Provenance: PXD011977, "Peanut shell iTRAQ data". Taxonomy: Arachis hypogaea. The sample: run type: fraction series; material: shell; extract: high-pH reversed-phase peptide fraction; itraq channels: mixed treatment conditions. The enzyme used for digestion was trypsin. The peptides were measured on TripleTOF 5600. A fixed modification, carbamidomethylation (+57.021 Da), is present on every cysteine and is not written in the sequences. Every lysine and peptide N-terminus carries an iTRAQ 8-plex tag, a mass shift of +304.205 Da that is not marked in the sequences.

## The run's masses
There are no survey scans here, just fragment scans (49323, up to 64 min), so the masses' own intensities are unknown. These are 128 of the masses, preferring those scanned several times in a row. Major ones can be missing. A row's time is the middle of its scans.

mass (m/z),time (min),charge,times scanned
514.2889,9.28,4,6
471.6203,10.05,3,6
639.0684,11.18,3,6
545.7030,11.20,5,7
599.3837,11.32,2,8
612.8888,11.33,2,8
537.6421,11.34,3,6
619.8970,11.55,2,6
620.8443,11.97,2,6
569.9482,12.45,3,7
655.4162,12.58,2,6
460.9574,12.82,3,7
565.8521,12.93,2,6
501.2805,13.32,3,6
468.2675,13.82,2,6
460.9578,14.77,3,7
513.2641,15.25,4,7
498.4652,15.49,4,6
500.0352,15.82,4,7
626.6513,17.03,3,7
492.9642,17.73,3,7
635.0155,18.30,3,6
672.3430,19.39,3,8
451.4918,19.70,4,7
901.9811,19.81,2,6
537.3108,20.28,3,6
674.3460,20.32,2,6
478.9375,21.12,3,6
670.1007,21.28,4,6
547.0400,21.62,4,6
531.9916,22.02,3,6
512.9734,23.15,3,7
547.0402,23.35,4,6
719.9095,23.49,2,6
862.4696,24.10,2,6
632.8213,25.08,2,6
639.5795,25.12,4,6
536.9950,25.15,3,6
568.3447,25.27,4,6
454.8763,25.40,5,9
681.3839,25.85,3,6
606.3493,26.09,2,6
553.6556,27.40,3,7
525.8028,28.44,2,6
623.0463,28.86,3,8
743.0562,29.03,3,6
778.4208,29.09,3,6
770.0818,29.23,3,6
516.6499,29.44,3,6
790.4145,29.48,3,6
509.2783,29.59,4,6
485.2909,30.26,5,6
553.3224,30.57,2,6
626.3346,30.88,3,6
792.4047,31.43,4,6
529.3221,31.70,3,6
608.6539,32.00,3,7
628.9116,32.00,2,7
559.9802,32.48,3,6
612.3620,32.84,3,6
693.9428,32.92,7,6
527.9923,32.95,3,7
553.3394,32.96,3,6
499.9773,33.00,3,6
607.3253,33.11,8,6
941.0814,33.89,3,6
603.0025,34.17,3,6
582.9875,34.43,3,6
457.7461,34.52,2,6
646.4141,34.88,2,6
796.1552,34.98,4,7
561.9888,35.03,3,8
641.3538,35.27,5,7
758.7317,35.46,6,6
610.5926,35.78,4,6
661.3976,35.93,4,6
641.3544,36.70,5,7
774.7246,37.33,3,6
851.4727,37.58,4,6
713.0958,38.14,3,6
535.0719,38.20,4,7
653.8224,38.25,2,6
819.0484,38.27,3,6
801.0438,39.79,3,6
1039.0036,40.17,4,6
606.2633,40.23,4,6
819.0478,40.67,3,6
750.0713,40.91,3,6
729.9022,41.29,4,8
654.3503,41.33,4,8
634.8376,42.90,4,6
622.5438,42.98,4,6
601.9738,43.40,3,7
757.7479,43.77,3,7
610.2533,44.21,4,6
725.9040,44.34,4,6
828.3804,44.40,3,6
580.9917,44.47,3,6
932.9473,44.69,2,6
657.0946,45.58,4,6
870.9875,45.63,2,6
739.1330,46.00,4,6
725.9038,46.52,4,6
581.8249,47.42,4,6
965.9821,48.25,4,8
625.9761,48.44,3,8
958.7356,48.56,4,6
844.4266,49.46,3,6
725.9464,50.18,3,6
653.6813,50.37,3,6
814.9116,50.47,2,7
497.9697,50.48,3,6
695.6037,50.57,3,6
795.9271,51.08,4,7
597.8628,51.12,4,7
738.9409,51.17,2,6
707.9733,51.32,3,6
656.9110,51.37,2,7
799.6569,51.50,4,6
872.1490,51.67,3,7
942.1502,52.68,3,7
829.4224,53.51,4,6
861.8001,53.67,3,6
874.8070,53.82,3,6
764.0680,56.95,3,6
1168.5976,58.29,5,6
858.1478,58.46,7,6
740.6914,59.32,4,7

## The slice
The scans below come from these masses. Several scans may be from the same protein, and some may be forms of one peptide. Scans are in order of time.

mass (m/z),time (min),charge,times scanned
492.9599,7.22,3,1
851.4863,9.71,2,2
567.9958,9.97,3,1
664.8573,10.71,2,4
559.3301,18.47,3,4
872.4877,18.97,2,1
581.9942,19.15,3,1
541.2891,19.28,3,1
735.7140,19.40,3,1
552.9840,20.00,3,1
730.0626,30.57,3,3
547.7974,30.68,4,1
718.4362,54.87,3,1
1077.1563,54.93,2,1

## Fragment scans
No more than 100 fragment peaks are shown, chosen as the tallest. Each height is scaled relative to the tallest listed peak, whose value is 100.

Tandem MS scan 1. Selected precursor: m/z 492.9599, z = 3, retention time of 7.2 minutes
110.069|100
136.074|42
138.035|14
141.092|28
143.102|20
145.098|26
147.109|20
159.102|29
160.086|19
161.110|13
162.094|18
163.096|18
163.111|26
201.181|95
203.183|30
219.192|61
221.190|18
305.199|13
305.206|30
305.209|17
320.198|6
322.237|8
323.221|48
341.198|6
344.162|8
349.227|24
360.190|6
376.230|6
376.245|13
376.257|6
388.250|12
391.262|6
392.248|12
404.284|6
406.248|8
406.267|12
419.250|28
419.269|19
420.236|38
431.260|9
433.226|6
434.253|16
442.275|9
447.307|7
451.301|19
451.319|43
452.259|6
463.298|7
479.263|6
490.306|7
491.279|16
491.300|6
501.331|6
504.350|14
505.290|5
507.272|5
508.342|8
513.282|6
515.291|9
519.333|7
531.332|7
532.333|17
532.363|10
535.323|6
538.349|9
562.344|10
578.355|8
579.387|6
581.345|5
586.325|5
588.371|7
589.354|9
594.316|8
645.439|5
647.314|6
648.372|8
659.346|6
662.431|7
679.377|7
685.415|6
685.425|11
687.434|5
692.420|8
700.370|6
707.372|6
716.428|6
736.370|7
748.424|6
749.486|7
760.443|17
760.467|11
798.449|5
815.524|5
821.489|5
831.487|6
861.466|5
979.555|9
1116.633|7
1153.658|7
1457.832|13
Labelled peaks:
451.319: y1 +K
716.428: y3 +HQ
419.250: b1 +N
532.333: b2 +I
760.443: b4 +LD
513.282: b6++ +HQ
562.344: y2-NH3
110.069: imm(H)
305.209: intact tag
Best hit: NILDHQK with an M+1 precursor, 0.55

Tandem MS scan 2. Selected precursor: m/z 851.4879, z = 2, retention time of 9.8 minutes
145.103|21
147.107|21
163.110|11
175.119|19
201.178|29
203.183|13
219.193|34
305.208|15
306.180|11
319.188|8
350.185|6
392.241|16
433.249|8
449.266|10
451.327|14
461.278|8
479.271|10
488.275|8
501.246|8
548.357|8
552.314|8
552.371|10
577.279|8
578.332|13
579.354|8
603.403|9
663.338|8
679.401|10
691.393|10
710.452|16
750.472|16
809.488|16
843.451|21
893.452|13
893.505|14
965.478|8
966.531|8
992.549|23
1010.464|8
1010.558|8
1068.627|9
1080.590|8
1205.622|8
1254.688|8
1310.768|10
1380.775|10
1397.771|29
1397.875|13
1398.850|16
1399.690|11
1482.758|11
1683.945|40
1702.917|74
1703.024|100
Labelled peaks:
451.327: y1 +K
552.371: y2 +T
710.452: y4 +SA
809.488: y5 +V
1310.768: y10
392.241: b1 +S
479.271: b2 +S
679.401: b4 +VT
893.505: b6 +VD
992.549: b7 +V
461.278: b2-H2O
Best hit: SSVTVDVSATK, 0.90

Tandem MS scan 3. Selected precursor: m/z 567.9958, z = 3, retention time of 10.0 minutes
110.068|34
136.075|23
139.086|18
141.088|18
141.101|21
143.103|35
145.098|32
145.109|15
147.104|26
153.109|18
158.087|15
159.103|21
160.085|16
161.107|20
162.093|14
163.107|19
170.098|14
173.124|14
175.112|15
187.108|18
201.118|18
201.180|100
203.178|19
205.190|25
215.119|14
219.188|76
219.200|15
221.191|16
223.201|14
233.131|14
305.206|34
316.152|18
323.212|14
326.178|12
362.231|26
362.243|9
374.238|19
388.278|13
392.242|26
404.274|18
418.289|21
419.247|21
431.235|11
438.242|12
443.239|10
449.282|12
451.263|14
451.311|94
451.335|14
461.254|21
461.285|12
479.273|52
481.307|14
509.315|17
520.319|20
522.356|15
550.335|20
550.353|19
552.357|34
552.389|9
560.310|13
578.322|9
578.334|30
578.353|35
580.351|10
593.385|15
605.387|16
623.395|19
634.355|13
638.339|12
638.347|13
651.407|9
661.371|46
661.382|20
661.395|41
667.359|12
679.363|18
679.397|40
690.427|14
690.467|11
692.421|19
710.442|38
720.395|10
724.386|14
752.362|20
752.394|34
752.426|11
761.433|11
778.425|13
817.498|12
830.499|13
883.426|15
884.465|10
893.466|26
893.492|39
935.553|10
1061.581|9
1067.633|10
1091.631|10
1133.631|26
The same neutral mass as scan 2, in a different charge state and at about the same time. The peaks in common include scan 2's b1, b2, b4, b6 and y4.
Labelled peaks:
451.311: y1 +K
552.357: y2 +T
623.395: y3 +A
710.442: y4 +S
392.242: b1 +S
479.273: b2 +S
578.353: b3 +V
679.397: b4 +T
893.492: b6 +VD
605.387: y3-H2O
692.421: y4-H2O
661.382: b4-H2O
1061.581: b8-H2O
550.353: a3
Best hit: SSVTVDVSATK, 0.99

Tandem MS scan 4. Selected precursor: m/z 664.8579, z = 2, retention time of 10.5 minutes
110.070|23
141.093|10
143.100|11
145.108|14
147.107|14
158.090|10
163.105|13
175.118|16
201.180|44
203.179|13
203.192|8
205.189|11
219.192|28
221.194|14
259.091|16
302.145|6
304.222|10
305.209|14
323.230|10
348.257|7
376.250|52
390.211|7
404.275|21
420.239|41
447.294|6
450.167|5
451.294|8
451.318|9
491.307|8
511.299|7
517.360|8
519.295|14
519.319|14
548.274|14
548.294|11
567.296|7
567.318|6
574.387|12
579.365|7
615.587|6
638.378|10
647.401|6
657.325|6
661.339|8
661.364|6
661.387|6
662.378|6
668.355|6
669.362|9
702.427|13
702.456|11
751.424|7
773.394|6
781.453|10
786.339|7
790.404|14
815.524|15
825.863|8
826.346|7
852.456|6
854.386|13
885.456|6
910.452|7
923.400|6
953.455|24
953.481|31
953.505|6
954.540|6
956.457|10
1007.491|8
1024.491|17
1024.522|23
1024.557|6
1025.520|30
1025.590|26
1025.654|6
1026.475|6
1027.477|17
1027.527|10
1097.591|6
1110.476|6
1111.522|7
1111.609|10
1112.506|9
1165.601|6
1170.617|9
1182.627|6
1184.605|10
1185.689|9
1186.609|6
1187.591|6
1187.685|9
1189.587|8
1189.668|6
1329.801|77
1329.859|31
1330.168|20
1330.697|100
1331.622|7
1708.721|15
Labelled peaks:
175.118: y1 +R
390.211: y4 +ASG
548.274: y6 +AS
661.364: y7 +I
790.404: y8 +E
953.481: y9 +Y
376.250: b1 +A
668.355: b3 +YE
781.453: b4 +I
1097.591: b8
158.090: y1-NH3
302.145: y3-NH3
773.394: y8-NH3
348.257: a1
Best hit: AYEIASASGR, 0.90

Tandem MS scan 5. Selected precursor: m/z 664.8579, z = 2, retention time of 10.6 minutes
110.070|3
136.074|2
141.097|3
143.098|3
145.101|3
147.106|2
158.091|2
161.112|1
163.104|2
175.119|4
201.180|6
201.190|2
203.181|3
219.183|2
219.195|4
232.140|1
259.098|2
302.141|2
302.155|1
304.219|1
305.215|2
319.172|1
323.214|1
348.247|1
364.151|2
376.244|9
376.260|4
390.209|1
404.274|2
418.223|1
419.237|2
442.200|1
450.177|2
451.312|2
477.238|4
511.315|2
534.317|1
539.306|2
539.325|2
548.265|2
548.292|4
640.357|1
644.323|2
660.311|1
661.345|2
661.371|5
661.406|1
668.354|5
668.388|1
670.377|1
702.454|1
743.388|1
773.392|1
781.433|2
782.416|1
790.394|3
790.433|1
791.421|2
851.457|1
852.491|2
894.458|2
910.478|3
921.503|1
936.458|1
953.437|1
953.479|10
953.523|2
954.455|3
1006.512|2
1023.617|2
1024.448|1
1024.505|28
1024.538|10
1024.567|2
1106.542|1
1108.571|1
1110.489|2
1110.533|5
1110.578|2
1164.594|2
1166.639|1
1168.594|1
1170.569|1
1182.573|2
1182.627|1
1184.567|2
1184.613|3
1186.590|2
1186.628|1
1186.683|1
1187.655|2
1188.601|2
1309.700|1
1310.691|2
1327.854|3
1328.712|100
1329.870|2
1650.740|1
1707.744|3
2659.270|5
Same precursor as scan 4 and at about the same time. Shared peaks include that scan's b1, b3, y1, y4, y7, y8 and y9.
Labelled peaks:
175.119: y1 +R
232.140: y2 +G
319.172: y3 +S
390.209: y4 +A
477.238: y5 +S
661.371: y7 +IA
790.394: y8 +E
953.479: y9 +Y
376.244: b1 +A
539.306: b2 +Y
668.354: b3 +E
781.433: b4 +I
852.491: b5 +A
158.091: y1-NH3
302.141: y3-NH3
644.323: y7-NH3
773.392: y8-NH3
936.458: y9-NH3
921.503: b6-H2O
511.315: a2
640.357: a3
1328.712: precursor
136.074: imm(Y)
305.215: intact tag
Best hit: AYEIASASGR, 0.99

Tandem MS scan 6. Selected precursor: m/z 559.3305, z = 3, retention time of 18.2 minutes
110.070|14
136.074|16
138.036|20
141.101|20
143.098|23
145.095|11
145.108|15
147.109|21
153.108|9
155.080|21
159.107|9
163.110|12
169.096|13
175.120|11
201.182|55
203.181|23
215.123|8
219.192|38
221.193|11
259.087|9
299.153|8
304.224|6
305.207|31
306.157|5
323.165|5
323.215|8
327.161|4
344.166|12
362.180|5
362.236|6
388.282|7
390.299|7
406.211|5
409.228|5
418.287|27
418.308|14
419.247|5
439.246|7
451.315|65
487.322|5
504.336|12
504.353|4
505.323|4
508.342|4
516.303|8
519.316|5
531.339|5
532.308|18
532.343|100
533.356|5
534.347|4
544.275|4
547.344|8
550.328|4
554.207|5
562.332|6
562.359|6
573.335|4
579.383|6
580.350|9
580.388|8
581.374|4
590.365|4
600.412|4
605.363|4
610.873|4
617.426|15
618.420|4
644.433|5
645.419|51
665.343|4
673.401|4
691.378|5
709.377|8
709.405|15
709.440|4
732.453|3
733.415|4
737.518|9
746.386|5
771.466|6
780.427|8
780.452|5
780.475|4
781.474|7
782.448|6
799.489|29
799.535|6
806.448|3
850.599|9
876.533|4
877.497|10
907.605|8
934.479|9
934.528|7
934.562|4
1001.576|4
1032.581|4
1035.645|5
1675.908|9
Labelled peaks:
451.315: y1 +K
580.350: y2 +E
709.405: y3 +E
780.452: y4 +A
877.497: y5 +P
439.246: y5++
934.528: y6 +G
532.343: b2 +LN
645.419: b3 +L
799.489: b5 +PG
562.359: y2-H2O
781.474: b5-H2O
390.299: a1
504.336: a2
617.426: a3
Best hit: LNLPGPAEEK, 0.99

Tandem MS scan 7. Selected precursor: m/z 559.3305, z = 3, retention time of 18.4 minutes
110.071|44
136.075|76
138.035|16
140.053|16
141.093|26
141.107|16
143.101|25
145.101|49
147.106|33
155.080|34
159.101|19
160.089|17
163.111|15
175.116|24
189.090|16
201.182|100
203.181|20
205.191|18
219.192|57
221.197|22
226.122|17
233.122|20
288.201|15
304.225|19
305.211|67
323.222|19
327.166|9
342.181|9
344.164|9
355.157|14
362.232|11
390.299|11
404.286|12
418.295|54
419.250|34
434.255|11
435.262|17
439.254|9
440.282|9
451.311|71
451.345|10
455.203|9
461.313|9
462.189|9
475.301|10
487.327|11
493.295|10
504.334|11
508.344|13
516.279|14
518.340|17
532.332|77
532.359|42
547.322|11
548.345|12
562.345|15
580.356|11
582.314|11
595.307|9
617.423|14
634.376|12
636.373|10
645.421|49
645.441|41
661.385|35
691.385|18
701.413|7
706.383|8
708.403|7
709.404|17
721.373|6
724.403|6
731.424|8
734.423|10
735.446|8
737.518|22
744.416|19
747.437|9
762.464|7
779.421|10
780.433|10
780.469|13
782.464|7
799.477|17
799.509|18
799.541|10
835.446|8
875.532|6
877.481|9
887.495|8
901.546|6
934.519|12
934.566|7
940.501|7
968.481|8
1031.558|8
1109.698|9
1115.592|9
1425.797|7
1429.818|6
Same precursor as scan 6 and at about the same time. The peaks in common include that scan's b2, b3, y1, y2, y3, y5, y5++ and y6.
Labelled peaks:
451.311: y1 +K
580.356: y2 +E
709.404: y3 +E
780.433: y4 +A
877.481: y5 +P
439.254: y5++
934.519: y6 +G
1031.558: y7 +P
516.279: y7++
418.295: b1 +L
532.332: b2 +N
645.421: b3 +L
799.509: b5 +PG
562.345: y2-H2O
691.385: y3-H2O
782.464: b5-NH3
390.299: a1
504.334: a2
617.423: a3
355.157: internal GPAE
305.211: intact tag
Best hit: LNLPGPAEEK, 0.99

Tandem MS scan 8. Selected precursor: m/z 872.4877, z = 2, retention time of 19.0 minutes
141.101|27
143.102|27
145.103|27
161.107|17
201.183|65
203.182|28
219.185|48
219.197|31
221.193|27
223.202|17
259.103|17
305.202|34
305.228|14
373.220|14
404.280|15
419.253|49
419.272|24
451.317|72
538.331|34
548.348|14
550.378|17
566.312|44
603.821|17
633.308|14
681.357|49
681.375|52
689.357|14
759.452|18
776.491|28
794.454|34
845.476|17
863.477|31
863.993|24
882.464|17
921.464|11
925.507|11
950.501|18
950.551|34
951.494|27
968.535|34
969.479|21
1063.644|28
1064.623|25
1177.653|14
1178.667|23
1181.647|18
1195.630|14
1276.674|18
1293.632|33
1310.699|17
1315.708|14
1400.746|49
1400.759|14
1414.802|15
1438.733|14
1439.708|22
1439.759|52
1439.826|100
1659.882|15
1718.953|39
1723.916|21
Labelled peaks:
451.317: y1 +K
550.378: y2 +V
776.491: y4 +PE
950.551: y6 +SS
1063.644: y7 +I
1178.667: y8 +D
419.253: b1 +N
681.357: b3 +FD
794.454: b4 +I
759.452: y4-NH3
950.501: b6-H2O
951.494: b6-NH3
538.331: a2
863.477: precursor-H2O++
863.993: precursor-NH3++
Best hit: NFDISSPEVK, 0.99

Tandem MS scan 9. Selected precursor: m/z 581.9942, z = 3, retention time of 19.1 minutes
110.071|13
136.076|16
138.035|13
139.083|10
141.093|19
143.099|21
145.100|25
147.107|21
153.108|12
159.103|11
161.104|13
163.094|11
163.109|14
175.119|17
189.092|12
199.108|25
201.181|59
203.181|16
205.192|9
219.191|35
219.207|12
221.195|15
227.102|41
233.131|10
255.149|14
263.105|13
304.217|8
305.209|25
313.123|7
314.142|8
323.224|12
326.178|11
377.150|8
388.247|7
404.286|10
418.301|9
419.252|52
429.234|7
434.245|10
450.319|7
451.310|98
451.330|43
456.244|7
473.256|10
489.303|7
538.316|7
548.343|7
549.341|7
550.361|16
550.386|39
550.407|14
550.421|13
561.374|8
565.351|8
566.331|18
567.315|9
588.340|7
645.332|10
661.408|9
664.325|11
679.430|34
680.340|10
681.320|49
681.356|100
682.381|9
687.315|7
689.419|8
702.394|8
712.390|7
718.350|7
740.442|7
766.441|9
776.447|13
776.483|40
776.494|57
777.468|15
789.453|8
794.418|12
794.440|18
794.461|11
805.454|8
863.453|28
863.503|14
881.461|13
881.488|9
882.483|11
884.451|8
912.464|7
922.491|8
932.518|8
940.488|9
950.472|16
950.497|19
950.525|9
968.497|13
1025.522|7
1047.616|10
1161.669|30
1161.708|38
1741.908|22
Same neutral mass as scan 8, in a different charge state and at about the same time. Shared peaks include that scan's b1, b3, b4, y1, y2 and y4.
Labelled peaks:
451.310: y1 +K
550.386: y2 +V
679.430: y3 +E
776.483: y4 +P
863.503: y5 +S
419.252: b1 +N
566.331: b2 +F
681.356: b3 +D
794.440: b4 +I
881.461: b5 +S
968.497: b6 +S
661.408: y3-H2O
932.518: y6-H2O
664.325: b3-NH3
863.453: b5-H2O
950.497: b6-H2O
766.441: a4
Best hit: NFDISSPEVK, 0.99

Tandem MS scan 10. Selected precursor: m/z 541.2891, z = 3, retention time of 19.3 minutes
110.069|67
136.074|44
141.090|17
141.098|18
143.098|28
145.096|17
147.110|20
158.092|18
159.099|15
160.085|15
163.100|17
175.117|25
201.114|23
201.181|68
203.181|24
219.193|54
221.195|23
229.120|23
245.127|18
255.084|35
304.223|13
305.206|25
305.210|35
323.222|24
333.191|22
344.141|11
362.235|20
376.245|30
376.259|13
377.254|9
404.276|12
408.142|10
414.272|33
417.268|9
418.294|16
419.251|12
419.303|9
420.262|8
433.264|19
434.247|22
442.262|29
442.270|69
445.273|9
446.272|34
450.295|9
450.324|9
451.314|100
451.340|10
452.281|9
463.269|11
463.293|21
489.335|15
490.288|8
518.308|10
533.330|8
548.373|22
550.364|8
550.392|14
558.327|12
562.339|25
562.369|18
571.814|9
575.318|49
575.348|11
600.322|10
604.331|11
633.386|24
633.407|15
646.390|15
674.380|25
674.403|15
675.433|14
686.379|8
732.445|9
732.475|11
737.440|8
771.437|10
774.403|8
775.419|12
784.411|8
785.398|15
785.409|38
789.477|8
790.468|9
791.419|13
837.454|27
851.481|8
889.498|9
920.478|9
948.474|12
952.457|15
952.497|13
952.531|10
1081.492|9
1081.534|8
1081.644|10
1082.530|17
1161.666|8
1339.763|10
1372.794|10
Labelled peaks:
175.117: y1 +R
333.191: y3 +AS
446.272: y4 +L
575.318: y5 +E
674.380: y6 +V
837.454: y7 +Y
952.457: y8 +D
1081.534: y9 +E
442.270: b1 +H
785.409: b4 +VED
948.474: b5 +Y
158.092: y1-NH3
245.127: y2-NH3
414.272: a1
920.478: a5
408.142: internal EDY
110.069: imm(H)
136.074: imm(Y)
Best hit: HVEDYVELASR, 0.99

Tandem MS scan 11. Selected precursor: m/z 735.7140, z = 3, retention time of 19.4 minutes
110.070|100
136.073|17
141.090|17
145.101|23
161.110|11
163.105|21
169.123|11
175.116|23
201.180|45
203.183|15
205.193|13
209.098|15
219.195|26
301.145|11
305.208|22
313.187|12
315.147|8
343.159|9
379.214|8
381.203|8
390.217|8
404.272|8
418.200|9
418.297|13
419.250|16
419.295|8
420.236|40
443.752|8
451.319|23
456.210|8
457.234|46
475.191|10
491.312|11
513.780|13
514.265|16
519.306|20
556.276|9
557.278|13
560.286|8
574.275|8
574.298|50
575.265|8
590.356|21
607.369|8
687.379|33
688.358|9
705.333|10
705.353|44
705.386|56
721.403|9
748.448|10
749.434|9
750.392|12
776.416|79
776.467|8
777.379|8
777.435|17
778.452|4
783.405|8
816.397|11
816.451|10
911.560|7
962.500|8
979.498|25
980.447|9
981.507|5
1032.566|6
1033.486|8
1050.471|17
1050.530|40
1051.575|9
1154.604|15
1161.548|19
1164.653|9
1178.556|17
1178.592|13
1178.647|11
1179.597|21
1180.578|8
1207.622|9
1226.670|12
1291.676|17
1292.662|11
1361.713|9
Labelled peaks:
175.116: y1 +R
390.217: y4 +ASG
574.298: y6 +PS
687.379: y7 +I
979.498: y9 +YE
1050.530: y10 +A
1178.592: y11 +Q
1291.676: y12 +I
750.392: y14++ +AH
420.236: b1 +D
519.306: b2 +V
590.356: b3 +A
705.386: b4 +N[+0.9840]
776.416: b5 +A
457.234: b6++ +H
513.780: b7++ +I
1154.604: b8 +Q
556.276: y6-H2O
557.278: y6-NH3
1033.486: y10-NH3
1161.548: y11-NH3
688.358: b4-NH3
1207.622: b9-H2O
491.312: a2
379.214: internal HIQ
110.070: imm(H)
136.073: imm(Y)
1179.597: y11 M+1
Best hit: DVAN[+0.9840]AHIQAYEIPSASGR with an M+1 precursor, 0.90

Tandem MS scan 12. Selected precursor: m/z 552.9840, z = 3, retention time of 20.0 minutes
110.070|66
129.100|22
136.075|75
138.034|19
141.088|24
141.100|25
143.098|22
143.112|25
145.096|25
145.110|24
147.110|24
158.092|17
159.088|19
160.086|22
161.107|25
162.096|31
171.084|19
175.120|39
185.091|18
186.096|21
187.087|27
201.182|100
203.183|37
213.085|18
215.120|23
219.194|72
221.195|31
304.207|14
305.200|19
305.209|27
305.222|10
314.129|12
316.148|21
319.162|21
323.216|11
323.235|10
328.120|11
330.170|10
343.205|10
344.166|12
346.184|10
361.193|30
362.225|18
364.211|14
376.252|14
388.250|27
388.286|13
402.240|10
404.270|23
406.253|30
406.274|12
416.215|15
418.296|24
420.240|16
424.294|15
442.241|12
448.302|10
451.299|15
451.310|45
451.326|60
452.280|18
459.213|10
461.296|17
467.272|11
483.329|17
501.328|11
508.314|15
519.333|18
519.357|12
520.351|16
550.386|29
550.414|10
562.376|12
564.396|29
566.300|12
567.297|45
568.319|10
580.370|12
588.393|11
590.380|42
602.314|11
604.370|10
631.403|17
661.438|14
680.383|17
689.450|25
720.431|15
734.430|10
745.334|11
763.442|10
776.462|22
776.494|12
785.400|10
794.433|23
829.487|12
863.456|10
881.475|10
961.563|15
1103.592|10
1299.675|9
Labelled peaks:
451.326: y1 +K
550.386: y2 +V
776.494: y4 +PE
452.280: b1 +F
567.297: b2 +D
680.383: b3 +I
794.433: b4 +N
881.475: b5 +S
863.456: b5-H2O
424.294: a1
Best hit: FDINSPEVK, 0.90

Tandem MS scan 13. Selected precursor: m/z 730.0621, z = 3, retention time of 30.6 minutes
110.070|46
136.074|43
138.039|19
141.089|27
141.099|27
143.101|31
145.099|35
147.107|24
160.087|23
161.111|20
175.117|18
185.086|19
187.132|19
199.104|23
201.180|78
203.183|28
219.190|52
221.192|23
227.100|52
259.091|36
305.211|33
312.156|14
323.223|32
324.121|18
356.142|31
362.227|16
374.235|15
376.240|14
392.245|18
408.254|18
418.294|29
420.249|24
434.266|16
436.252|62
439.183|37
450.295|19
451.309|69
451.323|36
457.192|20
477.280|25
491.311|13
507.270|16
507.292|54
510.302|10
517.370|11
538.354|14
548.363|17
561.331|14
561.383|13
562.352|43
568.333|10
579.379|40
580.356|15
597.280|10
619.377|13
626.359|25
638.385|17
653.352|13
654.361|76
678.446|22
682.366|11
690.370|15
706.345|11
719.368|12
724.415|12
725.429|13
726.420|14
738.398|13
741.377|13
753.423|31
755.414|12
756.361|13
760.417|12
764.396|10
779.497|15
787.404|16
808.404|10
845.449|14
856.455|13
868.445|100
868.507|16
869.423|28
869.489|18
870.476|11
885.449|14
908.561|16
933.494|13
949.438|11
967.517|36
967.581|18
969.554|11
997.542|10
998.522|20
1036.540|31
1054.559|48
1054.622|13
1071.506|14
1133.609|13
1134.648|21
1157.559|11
Labelled peaks:
451.323: y1 +K
579.379: y2 +Q
678.446: y3 +V
779.497: y4 +T
1134.648: y7 +PEE
436.252: b1 +M
507.292: b2 +A
654.361: b3 +F
753.423: b4 +V
868.445: b5 +D
967.517: b6 +V
1054.559: b7 +S
562.352: y2-NH3
1036.540: b7-H2O
1133.609: b8-H2O
408.254: a1
626.359: a3
725.429: a4
457.192: internal PEET
Best hit: MAFVDVSPEETVQK, 0.99

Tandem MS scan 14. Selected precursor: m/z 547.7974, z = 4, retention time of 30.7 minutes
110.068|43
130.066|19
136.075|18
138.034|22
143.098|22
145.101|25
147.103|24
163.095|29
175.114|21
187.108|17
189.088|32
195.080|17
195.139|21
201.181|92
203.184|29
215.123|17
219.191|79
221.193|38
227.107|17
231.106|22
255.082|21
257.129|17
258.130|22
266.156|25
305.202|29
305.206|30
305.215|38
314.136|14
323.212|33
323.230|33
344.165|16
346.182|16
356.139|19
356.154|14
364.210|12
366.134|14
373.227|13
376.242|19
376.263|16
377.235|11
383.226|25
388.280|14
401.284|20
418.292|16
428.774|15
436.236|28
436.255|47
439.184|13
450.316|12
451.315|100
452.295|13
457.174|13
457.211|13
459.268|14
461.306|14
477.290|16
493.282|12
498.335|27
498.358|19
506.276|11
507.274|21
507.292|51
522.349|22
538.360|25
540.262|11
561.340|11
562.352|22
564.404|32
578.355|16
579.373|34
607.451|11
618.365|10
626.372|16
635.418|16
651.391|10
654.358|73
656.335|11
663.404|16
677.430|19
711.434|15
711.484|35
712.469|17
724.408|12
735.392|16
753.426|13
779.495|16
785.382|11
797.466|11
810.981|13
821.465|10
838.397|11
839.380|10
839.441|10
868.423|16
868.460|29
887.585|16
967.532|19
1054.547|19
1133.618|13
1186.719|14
The same neutral mass as scan 13, in a different charge state and at about the same time. Recurring here: that scan's b3, b4, b5, b6, b7, y1, y2 and y4.
Labelled peaks:
451.315: y1 +K
579.373: y2 +Q
779.495: y4 +TV
436.255: b1 +M
507.292: b2 +A
654.358: b3 +F
753.426: b4 +V
868.460: b5 +D
967.532: b6 +V
1054.547: b7 +S
562.352: y2-NH3
1133.618: b8-H2O
626.372: a3
314.136: internal SPE
305.215: intact tag
Best hit: MAFVDVSPEETVQK, 0.99

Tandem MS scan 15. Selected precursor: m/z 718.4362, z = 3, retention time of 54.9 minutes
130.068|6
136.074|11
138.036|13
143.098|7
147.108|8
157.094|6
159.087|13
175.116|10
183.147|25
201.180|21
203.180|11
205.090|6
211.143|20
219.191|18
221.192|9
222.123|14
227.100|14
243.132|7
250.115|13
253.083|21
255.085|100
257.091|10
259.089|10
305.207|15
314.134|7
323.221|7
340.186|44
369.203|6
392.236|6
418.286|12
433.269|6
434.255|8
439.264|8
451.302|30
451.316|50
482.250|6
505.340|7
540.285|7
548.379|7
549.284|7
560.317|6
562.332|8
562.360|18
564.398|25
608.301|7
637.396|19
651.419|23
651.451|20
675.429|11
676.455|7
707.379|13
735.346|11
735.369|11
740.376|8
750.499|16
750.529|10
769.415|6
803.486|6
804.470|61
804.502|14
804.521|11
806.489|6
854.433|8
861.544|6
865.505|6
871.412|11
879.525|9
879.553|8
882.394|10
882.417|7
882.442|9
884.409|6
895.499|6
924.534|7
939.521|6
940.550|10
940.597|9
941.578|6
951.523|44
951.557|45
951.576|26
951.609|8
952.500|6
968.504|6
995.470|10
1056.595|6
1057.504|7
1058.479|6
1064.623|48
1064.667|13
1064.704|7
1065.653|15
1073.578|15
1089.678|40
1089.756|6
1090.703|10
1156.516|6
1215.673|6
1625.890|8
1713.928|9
Labelled peaks:
451.316: y1 +K
564.398: y2 +L
750.499: y4 +VS
879.553: y5 +E
1089.678: y7 +PL
562.360: b3 +SLG
675.429: b4 +I
804.470: b5 +E
951.557: b6 +F
1064.623: b7 +I
861.544: y5-H2O
340.186: internal PLE
Best hit: SLGIEFIPLEVSLK, 0.50; alternatively SLGLEFIPLEVSLK, 0.50
The sequence fits with Ile and with Leu.

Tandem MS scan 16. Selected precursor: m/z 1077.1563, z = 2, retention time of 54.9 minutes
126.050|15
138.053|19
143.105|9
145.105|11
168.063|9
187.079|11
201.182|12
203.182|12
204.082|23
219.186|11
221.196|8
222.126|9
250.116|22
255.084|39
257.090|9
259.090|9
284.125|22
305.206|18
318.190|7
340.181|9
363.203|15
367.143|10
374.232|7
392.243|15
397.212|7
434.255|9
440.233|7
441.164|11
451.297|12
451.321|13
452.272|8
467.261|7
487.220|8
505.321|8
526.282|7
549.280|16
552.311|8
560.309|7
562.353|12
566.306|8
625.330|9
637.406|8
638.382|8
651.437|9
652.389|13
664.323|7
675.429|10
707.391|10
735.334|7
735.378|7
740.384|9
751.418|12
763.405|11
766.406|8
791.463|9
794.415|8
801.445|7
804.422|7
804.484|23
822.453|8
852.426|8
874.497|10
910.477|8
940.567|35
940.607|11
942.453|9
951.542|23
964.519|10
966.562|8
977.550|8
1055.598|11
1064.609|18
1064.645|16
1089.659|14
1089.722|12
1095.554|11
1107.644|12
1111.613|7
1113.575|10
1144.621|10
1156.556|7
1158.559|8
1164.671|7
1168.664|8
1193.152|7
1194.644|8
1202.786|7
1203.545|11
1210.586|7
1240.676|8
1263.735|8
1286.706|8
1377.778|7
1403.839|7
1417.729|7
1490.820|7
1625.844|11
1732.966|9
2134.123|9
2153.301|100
Labelled peaks:
451.321: y1 +K
651.437: y3 +SL
1202.786: y8
392.243: b1 +S
505.321: b2 +L
562.353: b3 +G
675.429: b4 +I
804.484: b5 +E
951.542: b6 +F
1064.645: b7 +I
2153.301: precursor
Best hit: SLGIEFIPLEVSLK, 0.45; alternatively SLGLEFIPLEVSLK, 0.45
The sequence fits with Ile and with Leu.

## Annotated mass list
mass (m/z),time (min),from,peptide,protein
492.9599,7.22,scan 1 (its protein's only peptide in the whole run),NILDHQK with an M+1 precursor (uncertain),"Pentatricopeptide repeat-containing protein (A0A445DRL0), if the peptide is right (rests on one peptide)"
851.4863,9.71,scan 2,SSVTVDVSATK,"Protein TIC 40, chloroplastic (A0A445AM53)"
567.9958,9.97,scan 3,SSVTVDVSATK,"Protein TIC 40, chloroplastic (A0A445AM53)"
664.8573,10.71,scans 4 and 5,AYEIASASGR,a variant or close relative of NAD-dependent epimerase/dehydratase domain-containing protein (A0A445A1J4)
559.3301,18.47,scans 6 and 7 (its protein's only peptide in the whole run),LNLPGPAEEK,Pentatricopeptide repeat-containing protein (A0A445DRL0) (rests on one peptide)
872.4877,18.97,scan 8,NFDISSPEVK,"Protein TIC 40, chloroplastic (A0A445AM53)"
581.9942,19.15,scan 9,NFDISSPEVK,"Protein TIC 40, chloroplastic (A0A445AM53)"
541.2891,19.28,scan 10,HVEDYVELASR,leucine--tRNA ligase (A0A445AXX8)
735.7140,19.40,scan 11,DVAN[+0.9840]AHIQAYEIPSASGR with an M+1 precursor,NAD-dependent epimerase/dehydratase domain-containing protein (A0A445A1J4)
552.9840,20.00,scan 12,FDINSPEVK,"a variant or close relative of Protein TIC 40, chloroplastic (A0A445AM53)"
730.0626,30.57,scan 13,MAFVDVSPEETVQK,"Protein TIC 40, chloroplastic (A0A445AM53)"
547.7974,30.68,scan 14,MAFVDVSPEETVQK,"Protein TIC 40, chloroplastic (A0A445AM53)"
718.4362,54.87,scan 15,SLGIEFIPLEVSLK (I or L uncertain),NAD-dependent epimerase/dehydratase domain-containing protein (A0A445A1J4)
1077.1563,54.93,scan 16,SLGIEFIPLEVSLK (I or L uncertain),NAD-dependent epimerase/dehydratase domain-containing protein (A0A445A1J4)

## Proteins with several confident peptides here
- Scans 2, 3, 8, 9, 12, 13 and 14: 4 peptides of Protein TIC 40, chloroplastic (Ahy_B01g051547, A0A445AM53) or of its close relatives.
- Scans 4, 5, 11, 15 and 16: 3 peptides of NAD-dependent epimerase/dehydratase domain-containing protein (Ahy_B03g065406, A0A445A1J4) or of its close relatives.